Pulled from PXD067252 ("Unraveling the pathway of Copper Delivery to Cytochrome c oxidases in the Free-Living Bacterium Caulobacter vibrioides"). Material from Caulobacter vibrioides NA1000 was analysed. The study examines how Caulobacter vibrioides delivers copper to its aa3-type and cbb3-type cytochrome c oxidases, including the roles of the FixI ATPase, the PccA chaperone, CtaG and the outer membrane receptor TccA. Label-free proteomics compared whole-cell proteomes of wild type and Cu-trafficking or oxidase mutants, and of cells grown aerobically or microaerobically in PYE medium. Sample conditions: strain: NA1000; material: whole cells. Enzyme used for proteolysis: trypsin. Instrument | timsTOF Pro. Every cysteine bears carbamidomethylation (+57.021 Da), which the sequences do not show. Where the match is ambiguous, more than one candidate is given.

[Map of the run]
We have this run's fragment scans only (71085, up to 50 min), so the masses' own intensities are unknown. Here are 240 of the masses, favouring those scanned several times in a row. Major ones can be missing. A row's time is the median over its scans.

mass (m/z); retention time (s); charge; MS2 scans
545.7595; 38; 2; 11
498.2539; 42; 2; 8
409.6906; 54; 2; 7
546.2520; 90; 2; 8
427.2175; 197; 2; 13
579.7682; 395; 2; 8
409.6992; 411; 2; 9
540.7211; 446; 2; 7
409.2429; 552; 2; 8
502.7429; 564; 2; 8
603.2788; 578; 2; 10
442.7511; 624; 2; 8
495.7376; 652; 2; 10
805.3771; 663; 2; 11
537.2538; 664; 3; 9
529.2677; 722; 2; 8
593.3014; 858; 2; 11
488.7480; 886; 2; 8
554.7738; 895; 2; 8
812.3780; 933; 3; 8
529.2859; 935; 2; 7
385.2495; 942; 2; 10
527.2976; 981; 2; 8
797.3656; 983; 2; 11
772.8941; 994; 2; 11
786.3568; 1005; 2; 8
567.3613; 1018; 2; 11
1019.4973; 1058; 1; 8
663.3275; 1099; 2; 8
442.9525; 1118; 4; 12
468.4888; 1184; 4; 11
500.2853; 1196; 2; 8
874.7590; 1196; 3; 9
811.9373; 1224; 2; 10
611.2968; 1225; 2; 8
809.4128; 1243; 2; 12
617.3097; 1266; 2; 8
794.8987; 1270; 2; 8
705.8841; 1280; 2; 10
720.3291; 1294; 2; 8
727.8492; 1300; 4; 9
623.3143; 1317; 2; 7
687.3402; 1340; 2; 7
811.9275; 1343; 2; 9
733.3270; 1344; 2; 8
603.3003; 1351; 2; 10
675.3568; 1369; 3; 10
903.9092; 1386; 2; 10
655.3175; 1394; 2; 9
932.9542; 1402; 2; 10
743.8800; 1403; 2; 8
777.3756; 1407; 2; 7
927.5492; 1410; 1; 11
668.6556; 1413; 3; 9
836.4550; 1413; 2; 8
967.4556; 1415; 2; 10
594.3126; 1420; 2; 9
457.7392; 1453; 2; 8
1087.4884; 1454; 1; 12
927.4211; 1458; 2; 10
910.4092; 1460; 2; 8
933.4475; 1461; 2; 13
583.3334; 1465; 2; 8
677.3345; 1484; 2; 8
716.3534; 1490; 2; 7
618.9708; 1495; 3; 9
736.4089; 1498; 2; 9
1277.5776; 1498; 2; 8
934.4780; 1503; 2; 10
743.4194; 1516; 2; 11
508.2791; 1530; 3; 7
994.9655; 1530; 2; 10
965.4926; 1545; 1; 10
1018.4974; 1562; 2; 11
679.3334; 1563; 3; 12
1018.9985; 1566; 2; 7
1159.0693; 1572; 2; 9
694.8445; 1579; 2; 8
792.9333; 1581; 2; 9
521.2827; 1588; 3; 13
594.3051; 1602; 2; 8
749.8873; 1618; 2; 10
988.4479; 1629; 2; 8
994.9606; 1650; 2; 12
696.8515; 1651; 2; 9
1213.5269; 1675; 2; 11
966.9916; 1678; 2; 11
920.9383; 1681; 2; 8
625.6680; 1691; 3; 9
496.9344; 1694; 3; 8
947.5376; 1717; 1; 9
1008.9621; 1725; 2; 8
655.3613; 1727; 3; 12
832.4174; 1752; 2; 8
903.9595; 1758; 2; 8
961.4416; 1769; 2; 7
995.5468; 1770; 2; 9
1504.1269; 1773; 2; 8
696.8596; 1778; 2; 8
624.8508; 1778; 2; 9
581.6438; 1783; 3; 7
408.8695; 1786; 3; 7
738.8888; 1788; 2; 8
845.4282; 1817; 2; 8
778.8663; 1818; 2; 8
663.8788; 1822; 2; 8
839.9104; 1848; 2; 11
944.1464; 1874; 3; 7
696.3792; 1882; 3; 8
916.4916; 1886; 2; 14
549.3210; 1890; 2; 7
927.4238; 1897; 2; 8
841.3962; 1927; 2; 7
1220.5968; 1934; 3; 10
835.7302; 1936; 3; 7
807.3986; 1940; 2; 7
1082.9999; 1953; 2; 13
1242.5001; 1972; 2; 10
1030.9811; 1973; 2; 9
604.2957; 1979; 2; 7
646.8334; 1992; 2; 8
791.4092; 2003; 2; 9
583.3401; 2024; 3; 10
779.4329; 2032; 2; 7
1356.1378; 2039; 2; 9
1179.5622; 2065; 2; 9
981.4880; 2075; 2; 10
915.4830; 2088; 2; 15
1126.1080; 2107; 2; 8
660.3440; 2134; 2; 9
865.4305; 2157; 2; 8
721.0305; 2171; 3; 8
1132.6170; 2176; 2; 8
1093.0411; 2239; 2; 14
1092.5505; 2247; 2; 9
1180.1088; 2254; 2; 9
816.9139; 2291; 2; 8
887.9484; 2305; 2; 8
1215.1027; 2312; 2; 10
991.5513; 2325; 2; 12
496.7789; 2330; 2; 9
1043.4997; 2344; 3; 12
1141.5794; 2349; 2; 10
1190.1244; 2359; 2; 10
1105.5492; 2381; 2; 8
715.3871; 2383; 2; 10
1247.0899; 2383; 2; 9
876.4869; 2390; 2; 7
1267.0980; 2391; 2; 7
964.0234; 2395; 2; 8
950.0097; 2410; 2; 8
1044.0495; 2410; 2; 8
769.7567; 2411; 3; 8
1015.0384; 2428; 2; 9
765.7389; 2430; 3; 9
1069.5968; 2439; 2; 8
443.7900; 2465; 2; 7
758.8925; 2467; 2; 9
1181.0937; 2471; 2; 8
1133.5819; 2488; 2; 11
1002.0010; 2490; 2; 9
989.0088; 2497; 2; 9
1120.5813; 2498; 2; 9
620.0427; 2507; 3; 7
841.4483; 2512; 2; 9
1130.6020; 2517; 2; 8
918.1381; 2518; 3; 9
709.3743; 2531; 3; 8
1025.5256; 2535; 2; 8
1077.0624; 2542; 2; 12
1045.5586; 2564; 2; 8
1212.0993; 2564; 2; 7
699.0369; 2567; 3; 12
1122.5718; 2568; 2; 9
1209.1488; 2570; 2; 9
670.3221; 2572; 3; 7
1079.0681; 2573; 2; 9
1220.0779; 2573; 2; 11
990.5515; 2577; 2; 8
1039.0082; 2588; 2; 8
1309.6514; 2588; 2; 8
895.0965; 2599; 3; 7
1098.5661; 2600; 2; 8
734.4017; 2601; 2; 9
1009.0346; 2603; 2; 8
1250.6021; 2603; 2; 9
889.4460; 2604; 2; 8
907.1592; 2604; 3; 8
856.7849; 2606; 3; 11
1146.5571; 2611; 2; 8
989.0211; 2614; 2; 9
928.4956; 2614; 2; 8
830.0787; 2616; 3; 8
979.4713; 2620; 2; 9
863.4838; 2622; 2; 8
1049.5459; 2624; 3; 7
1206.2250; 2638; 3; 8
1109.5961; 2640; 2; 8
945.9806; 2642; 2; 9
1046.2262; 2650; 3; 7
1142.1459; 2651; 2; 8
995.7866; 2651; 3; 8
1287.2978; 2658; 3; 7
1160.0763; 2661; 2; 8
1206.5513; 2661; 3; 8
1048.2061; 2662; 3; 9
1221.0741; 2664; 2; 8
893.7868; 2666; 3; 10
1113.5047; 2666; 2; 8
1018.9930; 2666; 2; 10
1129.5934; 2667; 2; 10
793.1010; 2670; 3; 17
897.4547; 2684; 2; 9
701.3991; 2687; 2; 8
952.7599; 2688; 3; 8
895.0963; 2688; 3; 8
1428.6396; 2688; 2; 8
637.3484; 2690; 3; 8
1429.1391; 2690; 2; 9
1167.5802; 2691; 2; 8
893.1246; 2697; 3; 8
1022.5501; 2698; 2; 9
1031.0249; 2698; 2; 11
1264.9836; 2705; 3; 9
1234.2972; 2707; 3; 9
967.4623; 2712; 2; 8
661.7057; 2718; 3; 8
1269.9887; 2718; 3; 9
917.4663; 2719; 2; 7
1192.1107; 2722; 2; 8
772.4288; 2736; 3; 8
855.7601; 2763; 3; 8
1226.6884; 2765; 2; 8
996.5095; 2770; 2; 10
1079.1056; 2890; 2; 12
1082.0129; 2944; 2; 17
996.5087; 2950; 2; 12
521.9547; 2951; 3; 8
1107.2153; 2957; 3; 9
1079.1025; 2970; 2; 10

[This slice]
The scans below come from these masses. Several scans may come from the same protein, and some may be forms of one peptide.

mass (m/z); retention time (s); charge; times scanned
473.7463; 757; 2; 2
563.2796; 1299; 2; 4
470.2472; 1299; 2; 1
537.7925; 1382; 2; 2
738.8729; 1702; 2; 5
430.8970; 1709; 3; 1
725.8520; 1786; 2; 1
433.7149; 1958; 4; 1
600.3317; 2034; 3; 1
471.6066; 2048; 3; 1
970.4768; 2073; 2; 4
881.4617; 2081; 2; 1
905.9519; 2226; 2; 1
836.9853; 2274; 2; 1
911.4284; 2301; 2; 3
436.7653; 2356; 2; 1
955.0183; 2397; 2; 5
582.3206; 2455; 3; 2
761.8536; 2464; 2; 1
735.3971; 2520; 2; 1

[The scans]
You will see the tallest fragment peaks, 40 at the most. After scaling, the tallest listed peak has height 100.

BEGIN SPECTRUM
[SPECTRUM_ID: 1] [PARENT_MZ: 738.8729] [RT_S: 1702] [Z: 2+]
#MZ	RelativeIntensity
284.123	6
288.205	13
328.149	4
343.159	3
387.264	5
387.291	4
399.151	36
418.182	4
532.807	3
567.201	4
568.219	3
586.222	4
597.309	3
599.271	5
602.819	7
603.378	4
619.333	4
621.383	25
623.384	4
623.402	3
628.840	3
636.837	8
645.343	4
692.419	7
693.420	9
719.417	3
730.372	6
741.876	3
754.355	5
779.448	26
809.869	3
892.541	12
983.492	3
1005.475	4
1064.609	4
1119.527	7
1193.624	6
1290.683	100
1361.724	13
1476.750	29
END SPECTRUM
Potential peptides:
1. DAPEGDLSAPHVIR (99%)
Ion assignments:
288.205 y2 +IR
387.264 y3 +V
621.383 y5 +PH
692.419 y6 +A
779.448 y7 +S
892.541 y8 +L
1193.624 y11 +EGD
597.309 y11²⁺
1290.683 y12 +P
1361.724 y13 +A
284.123 b3 +DAP
636.837 y12-H2O²⁺
567.201 b6-H2O
730.372 precursor-NH3²⁺
1476.750 precursor
399.151 PEGD internal

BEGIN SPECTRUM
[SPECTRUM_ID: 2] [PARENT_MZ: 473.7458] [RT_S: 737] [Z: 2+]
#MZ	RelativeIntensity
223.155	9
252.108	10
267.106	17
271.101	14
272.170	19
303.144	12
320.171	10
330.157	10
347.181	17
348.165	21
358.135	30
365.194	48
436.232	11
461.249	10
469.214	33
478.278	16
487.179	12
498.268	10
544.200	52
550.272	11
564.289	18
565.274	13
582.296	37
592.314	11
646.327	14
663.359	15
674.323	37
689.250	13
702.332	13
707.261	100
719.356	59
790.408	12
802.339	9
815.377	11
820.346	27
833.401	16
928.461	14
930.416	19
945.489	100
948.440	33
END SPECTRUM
Potential peptides:
1. LNHINAQH (99%)
Ion assignments:
469.214 y4
582.296 y5 +I
719.356 y6 +H
833.401 y7 +N
365.194 b3 +LNH
478.278 b4 +I
592.314 b5 +N
663.359 b6 +A
267.106 y2-NH3
565.274 y5-NH3
702.332 y6-NH3
347.181 b3-H2O
348.165 b3-NH3
461.249 b4-NH3
646.327 b6-NH3
436.232 HINA internal

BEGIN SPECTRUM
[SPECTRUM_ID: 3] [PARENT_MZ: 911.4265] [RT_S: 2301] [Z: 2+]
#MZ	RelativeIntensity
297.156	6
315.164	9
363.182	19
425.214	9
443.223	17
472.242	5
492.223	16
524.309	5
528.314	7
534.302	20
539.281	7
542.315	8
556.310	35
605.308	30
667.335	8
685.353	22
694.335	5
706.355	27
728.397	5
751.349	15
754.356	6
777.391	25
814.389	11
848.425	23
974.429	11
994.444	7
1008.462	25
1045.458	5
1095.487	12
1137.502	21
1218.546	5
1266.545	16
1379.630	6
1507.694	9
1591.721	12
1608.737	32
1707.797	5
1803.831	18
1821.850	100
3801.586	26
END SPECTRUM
Potential peptides:
1. NVTQLEECAATLEGMR (99%)
Ion assignments:
363.182 y3 +GMR
492.223 y4 +E
605.308 y5 +L
706.355 y6 +T
777.391 y7 +A
848.425 y8 +A
1008.462 y9 +C
1137.502 y10 +E
1266.545 y11 +E
1379.630 y12 +L
1507.694 y13 +Q
754.356 y13²⁺
1608.737 y14 +T
1707.797 y15 +V
315.164 b3 +NVT
443.223 b4 +Q
556.310 b5 +L
685.353 b6 +E
814.389 b7 +E
974.429 b8 +C
1045.458 b9 +A
1591.721 y14-NH3
297.156 b3-H2O
425.214 b4-H2O
539.281 b5-NH3
667.335 b6-H2O
528.314 a5
1821.850 precursor
472.242 TQLE internal

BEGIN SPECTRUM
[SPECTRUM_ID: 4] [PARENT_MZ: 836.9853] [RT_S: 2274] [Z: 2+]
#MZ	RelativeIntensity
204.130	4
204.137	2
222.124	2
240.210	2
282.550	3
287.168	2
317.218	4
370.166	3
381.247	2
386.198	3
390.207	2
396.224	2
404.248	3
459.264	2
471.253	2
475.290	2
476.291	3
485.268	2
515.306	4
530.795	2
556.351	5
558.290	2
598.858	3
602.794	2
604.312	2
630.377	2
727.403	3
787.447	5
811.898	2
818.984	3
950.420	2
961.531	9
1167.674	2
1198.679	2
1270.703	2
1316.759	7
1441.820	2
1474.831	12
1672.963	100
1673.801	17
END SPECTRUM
Potential peptides:
1. VVSAGGLKPEFLASIGK (99%)
Ion assignments:
204.137 y2 +GK
317.218 y3 +I
404.248 y4 +S
475.290 y5 +A
961.531 y9
630.377 y12²⁺ +GLK
1316.759 y13 +G
1474.831 y15 +SA
787.447 y16²⁺ +V
471.253 b6
1198.679 b12
396.224 b5-H2O
1672.963 precursor
558.290 PEFLA internal

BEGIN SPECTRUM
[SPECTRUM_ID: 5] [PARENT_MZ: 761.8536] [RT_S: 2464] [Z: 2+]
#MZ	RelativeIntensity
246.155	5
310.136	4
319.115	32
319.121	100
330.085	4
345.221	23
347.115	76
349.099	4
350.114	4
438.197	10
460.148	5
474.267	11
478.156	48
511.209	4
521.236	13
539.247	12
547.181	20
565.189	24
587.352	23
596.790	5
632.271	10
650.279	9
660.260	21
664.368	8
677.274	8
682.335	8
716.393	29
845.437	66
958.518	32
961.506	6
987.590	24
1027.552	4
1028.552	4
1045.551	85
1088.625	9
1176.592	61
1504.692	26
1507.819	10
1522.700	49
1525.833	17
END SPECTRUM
Potential peptides:
1. CWMSIEELEVAR (99%)
Ion assignments:
246.155 y2 +AR
345.221 y3 +V
474.267 y4 +E
587.352 y5 +L
716.393 y6 +E
845.437 y7 +E
958.518 y8 +I
1045.551 y9 +S
1176.592 y10 +M
347.115 b2 +CW
478.156 b3 +M
565.189 b4 +S
1027.552 y9-H2O
460.148 b3-H2O
547.181 b4-H2O
660.260 b5-H2O
319.121 a2
1522.700 precursor
1028.552 y9-H2O M+1

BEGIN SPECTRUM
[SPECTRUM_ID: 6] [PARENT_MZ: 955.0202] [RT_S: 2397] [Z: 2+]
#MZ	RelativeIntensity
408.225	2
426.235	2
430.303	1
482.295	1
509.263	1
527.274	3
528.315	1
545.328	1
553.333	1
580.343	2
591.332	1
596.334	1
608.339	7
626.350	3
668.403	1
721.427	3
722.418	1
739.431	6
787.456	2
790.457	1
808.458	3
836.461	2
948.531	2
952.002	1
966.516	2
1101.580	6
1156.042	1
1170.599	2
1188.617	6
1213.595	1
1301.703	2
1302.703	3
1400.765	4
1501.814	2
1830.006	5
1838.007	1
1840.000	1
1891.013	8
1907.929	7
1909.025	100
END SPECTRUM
Potential peptides:
1. LLAQIDKDFGSLDAFKK (60%)
2. another sequence or form (40%)
Ion assignments:
608.339 y5
721.427 y6 +L
808.458 y7 +S
1101.580 b10
1188.617 b11 +S
1301.703 b12 +L
790.457 y7-H2O
1170.599 b11-H2O
1909.025 precursor
1302.703 b12 M+1

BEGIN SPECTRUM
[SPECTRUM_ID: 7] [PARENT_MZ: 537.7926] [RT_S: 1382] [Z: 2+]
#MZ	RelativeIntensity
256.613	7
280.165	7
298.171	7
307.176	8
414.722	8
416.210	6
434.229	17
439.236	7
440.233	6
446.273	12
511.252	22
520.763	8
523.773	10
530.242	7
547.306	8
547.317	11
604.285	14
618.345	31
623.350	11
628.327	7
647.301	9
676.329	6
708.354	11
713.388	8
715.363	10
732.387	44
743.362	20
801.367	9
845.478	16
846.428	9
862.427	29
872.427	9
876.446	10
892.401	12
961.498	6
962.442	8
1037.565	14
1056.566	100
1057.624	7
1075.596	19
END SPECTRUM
Potential peptides:
1. QTINALETGK (99%)
Ion assignments:
434.229 y4
547.306 y5 +L
618.345 y6 +A
732.387 y7 +N
845.478 y8 +I
416.210 y4-H2O
715.363 y7-NH3
414.722 y8-NH3²⁺
439.236 b4-H2O
511.252 b5-NH3
623.350 b6-H2O

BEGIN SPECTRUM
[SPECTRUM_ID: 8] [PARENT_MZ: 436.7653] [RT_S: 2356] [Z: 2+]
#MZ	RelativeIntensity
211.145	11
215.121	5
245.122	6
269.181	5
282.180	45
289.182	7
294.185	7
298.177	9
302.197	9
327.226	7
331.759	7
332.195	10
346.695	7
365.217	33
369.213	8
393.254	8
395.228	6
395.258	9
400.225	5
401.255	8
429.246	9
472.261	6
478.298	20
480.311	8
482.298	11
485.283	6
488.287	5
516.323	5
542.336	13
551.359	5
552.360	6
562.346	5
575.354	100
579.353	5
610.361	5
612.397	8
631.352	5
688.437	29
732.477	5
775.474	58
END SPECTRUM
Potential peptides:
1. PSLPLAFK (99%)
Ion assignments:
294.185 y2 +FK
365.217 y3 +A
478.298 y4 +L
575.354 y5 +P
688.437 y6 +L
775.474 y7 +S
298.177 b3 +PSL
395.228 b4 +P
579.353 b6 +LA
211.145 LP internal
282.180 PLA internal
332.195 LAF internal
429.246 PLAF internal

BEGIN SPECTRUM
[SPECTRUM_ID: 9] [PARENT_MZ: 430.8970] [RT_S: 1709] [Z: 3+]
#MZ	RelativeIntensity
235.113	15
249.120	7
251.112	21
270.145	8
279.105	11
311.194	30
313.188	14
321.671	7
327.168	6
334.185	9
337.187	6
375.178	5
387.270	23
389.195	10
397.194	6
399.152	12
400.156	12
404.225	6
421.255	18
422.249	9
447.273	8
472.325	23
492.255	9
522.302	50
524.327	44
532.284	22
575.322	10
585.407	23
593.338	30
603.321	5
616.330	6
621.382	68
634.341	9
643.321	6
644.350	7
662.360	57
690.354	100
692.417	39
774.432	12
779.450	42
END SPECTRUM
Relative to scan 1, this peptide measures about 186.06 Da lighter. Recurring here: scan 1's y3, y5, y6 and y7.
Potential peptides:
1. PEGDLSAPHVIR (99%)
Ion assignments:
387.270 y3 +VIR
524.327 y4 +H
621.382 y5 +P
311.194 y5²⁺
692.417 y6 +A
779.450 y7 +S
399.152 b4
334.185 PHV internal
447.273 PHVI internal

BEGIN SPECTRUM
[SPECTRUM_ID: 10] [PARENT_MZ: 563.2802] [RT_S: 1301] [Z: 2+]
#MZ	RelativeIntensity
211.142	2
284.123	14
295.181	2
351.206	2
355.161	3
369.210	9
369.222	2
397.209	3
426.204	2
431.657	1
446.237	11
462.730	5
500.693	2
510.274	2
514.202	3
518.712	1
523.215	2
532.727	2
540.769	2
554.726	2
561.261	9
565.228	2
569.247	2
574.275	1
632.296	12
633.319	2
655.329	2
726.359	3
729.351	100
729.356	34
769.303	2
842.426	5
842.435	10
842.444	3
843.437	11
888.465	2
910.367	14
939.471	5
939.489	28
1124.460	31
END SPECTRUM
Potential peptides:
1. GEPLPADAAER (99%)
Ion assignments:
446.237 y4
561.261 y5 +D
632.296 y6 +A
729.351 y7 +P
842.435 y8 +L
939.489 y9 +P
284.123 b3 +GEP
397.209 b4 +L
369.210 a4
211.142 PL internal
355.161 PADA internal

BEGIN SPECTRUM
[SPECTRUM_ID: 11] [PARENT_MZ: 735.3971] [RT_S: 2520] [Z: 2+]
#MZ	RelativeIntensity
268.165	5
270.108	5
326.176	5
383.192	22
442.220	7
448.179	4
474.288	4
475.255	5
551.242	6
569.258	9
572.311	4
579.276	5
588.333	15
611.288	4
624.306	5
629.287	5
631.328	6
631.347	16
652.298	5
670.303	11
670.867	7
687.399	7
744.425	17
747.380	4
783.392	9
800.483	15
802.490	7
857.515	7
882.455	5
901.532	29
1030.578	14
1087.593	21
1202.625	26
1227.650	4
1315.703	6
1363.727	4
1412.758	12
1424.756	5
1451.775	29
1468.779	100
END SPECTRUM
Potential peptides:
1. GPLDGETLVNDLVK (99%)
Ion assignments:
474.288 y4
588.333 y5 +N
687.399 y6 +V
800.483 y7 +L
901.532 y8 +T
1030.578 y9 +E
1087.593 y10 +G
1202.625 y11 +D
1315.703 y12 +L
1412.758 y13 +P
268.165 b3 +GPL
383.192 b4 +D
569.258 b6 +GE
670.303 b7 +T
783.392 b8 +L
882.455 b9 +V
551.242 b6-H2O
652.298 b7-H2O

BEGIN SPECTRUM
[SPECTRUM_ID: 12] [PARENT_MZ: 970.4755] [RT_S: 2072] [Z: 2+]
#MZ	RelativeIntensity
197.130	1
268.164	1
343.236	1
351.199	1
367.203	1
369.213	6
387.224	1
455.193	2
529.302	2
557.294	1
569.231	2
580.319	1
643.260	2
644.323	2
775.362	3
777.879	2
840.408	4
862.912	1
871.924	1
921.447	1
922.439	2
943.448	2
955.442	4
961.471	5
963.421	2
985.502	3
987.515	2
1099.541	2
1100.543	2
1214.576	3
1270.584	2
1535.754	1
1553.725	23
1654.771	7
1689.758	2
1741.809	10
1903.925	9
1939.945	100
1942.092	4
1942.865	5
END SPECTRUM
Potential peptides:
1. VVSTPNQDNPLMDDAPVK (99%)
Ion assignments:
343.236 y3 +PVK
529.302 y5 +DA
644.323 y6 +D
775.362 y7 +M
985.502 y9 +PL
1099.541 y10 +N
1214.576 y11 +D
1553.725 y14 +PNQ
1654.771 y15 +T
1741.809 y16 +S
387.224 b4
955.442 b9
268.164 b3-H2O
369.213 b4-H2O
580.319 b6-H2O
961.471 precursor-H2O²⁺
1939.945 precursor
569.231 PNQDN internal
1100.543 y10 M+1

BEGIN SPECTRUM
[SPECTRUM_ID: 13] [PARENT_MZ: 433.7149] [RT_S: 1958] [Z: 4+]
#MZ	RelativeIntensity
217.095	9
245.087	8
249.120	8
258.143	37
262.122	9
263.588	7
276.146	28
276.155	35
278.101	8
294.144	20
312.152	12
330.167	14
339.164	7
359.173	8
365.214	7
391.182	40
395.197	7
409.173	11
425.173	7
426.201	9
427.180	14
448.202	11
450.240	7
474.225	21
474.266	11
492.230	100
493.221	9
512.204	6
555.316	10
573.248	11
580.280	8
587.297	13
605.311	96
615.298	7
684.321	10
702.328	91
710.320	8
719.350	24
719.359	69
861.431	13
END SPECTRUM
Potential peptides: none found

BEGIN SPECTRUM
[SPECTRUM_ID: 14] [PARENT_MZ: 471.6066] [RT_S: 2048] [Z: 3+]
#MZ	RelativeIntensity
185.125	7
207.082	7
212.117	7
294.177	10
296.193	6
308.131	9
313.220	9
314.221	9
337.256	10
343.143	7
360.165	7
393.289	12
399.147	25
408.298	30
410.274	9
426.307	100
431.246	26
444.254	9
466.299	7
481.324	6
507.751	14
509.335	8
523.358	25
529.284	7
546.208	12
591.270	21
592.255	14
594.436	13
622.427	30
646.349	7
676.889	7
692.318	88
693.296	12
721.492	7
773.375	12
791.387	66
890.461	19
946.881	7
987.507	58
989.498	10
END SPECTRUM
Potential peptides:
1. ALKLPVVTCHFK (99%)
Ion assignments:
294.177 y2 +FK
431.246 y3 +H
591.270 y4 +C
692.318 y5 +T
791.387 y6 +V
890.461 y7 +V
987.507 y8 +P
185.125 b2 +AL
313.220 b3 +K
426.307 b4 +L
523.358 b5 +P
622.427 b6 +V
721.492 b7 +V
773.375 y6-H2O
296.193 b3-NH3
408.298 b4-H2O
594.436 a6
399.147 TCH internal
546.208 TCHF internal

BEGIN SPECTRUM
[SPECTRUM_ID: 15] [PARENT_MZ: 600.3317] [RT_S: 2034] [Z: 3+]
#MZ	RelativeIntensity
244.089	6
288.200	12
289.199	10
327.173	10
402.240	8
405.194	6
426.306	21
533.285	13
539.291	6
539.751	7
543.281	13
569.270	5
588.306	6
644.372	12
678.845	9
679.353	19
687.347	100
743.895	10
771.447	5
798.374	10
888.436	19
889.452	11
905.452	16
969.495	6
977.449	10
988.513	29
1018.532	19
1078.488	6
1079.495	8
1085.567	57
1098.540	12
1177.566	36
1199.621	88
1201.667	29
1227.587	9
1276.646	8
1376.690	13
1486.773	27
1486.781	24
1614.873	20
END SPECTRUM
Relative to scan 14, the neutral mass is about 386.18 Da heavier. Shared peaks include that scan's b4. Moved by the same mass: that scan's y4 to 977.449 (y7 here), y5 to 1078.488 (y8 here), y6 to 1177.566 (y9 here), y7 to 1276.646 (y10 here).
Potential peptides:
1. ALKLPVVTCHFKEEK (99%)
Ion assignments:
405.194 y3 +EEK
533.285 y4 +K
977.449 y7 +CHF
1078.488 y8 +T
539.751 y8²⁺
1177.566 y9 +V
1276.646 y10 +V
687.347 y11²⁺ +P
1486.773 y12 +L
743.895 y12²⁺
1614.873 y13 +K
426.306 b4
678.845 y11-NH3²⁺
1079.495 y8 M+1

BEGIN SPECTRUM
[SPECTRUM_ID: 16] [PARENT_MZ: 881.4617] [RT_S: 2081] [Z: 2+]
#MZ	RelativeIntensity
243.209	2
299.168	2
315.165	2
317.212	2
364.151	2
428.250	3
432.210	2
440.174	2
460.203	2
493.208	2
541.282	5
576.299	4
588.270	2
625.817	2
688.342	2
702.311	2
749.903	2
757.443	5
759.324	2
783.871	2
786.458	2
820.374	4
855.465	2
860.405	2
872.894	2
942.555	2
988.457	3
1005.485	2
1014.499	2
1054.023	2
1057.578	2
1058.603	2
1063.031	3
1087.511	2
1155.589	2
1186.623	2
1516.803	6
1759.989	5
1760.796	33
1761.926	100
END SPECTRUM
Potential peptides:
1. FVSELEN[Deamidated]GKPTLELGK (80%)
2. another sequence or form (20%)
Ion assignments:
317.212 y3 +LGK
757.443 y7
942.555 y9 +GK
1057.578 y10 +N[Deamidated]
1186.623 y11 +E
576.299 b5
820.374 b7 +EN[Deamidated]
1005.485 b9 +GK
428.250 y4-H2O
988.457 b9-NH3
1761.926 precursor

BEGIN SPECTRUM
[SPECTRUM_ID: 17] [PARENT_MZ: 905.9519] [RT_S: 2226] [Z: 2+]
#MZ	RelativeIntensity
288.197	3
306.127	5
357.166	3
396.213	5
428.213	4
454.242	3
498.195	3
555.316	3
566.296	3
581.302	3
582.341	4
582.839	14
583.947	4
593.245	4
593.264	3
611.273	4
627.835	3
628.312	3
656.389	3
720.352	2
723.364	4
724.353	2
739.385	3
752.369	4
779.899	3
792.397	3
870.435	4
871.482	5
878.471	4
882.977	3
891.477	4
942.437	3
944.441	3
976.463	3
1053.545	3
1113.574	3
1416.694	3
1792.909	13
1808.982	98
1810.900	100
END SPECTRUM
Potential peptides:
1. IDQAEALKGFDLDGYR (90%)
Ion assignments:
942.437 y8
627.835 y11²⁺ +ALK
428.213 b4
1416.694 b13
611.273 b6-NH3
723.364 b7-H2O
724.353 b7-NH3
1810.900 precursor

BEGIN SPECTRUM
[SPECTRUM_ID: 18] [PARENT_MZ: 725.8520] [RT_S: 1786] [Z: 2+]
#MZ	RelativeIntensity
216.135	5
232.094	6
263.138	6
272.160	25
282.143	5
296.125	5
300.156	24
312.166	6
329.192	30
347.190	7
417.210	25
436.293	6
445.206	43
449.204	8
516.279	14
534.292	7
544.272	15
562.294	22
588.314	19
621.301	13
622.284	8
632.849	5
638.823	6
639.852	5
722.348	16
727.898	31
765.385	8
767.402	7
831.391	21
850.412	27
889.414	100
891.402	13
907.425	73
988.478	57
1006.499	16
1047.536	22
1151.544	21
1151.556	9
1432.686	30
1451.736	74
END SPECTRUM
Potential peptides: unidentified

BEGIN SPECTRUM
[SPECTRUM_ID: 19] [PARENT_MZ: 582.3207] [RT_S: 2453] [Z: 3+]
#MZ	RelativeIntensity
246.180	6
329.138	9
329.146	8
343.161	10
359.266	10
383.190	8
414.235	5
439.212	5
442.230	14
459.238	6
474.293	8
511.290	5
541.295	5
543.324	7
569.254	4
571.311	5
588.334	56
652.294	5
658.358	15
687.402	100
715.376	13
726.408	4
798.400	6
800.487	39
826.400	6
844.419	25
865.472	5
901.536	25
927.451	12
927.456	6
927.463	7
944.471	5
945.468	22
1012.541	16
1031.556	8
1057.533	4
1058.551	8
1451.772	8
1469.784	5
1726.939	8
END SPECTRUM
Against scan 11, this peptide measures about 275.16 Da heavier. The peaks in common include scan 11's y4, y5, y6, y7 and y8. Shifted by that mass: that scan's b3 to 543.324 (b5 here), b4 to 658.358 (b6 here), b6 to 844.419 (b8 here), b7 to 945.468 (b9 here), b8 to 1058.551 (b10 here).
Potential peptides:
1. FKGPLDGETLVNDLVK (99%)
Ion assignments:
246.180 y2 +VK
359.266 y3 +L
474.293 y4 +D
588.334 y5 +N
687.402 y6 +V
800.487 y7 +L
901.536 y8 +T
1469.784 y14
543.324 b5
658.358 b6 +D
715.376 b7 +G
844.419 b8 +E
945.468 b9 +T
1058.551 b10 +L
571.311 y5-NH3
1451.772 y14-H2O
927.456 b9-H2O
329.146 VND internal
343.161 NDL internal
383.190 GPLD internal
442.230 LVND internal

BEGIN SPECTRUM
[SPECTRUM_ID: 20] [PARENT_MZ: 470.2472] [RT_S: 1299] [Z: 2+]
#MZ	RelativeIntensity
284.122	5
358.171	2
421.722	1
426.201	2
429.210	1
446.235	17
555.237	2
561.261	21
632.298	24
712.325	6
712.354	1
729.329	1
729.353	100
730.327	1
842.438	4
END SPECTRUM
Against scan 10, the neutral mass is about 186.07 Da lighter. Shared peaks include scan 10's y4, y5, y6, y7 and y8.
Potential peptides:
1. PLPADAAER (99%)
Ion assignments:
446.235 y4
561.261 y5 +D
632.298 y6 +A
729.353 y7 +P
842.438 y8 +L
421.722 y8²⁺
358.171 y3-NH3
429.210 y4-NH3
712.325 y7-NH3
284.122 PAD internal
426.201 PADAA internal
555.237 PADAAE internal

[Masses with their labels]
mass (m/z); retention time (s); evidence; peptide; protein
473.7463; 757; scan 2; LNHINAQH; gltX
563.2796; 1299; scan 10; GEPLPADAAER; gltX
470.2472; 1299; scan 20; PLPADAAER; gltX
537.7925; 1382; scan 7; QTINALETGK; Cro/CI-family transcriptional regulator (A0A0H3C8R8)
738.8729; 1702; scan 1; DAPEGDLSAPHVIR; gltX
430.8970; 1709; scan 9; PEGDLSAPHVIR; gltX
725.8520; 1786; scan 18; unknown; -
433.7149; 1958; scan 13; unknown; -
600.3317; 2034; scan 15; ALKLPVVTCHFKEEK; CCNA_03496
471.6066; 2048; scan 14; ALKLPVVTCHFK; CCNA_03496
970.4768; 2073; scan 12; VVSTPNQDNPLMDDAPVK; Superoxide dismutase (A0A0H3C8Y7)
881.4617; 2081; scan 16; FVSELEN[Deamidated]GKPTLELGK (uncertain); MerR-family transcriptional regulator (A0A0H3CAT0), if the peptide is right
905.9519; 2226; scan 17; IDQAEALKGFDLDGYR; CCNA_03496
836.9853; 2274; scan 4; VVSAGGLKPEFLASIGK; MerR-family transcriptional regulator (A0A0H3CAT0)
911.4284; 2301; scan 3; NVTQLEECAATLEGMR; Lipoprotein (A0A0H3C865)
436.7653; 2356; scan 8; PSLPLAFK; Cro/CI-family transcriptional regulator (A0A0H3C8R8)
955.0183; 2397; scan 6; LLAQIDKDFGSLDAFKK (uncertain); Superoxide dismutase (A0A0H3C8Y7), if the peptide is right
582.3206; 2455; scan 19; FKGPLDGETLVNDLVK; gltX
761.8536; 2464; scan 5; CWMSIEELEVAR; gltX
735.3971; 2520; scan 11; GPLDGETLVNDLVK; gltX

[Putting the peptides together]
- Scans 1, 2, 5, 9, 10, 11, 19 and 20: 8 peptides of Glutamate--tRNA ligase (gltX, Q9A721). These scans cover residues 104-115, 131-160, 306-313 and 334-344 of its 470 residues.
- Scans 7 and 8: 2 peptides of Cro/CI-family transcriptional regulator (CCNA_02315, A0A0H3C8R8). These scans cover residues 28-37 and 40-47 of its 64 residues.
- Scans 14, 15 and 17: 3 peptides of UPF0246 protein CCNA_03496 (CCNA_03496, B8H5B6). These scans cover residues 181-195 and 222-237 of its 255 residues.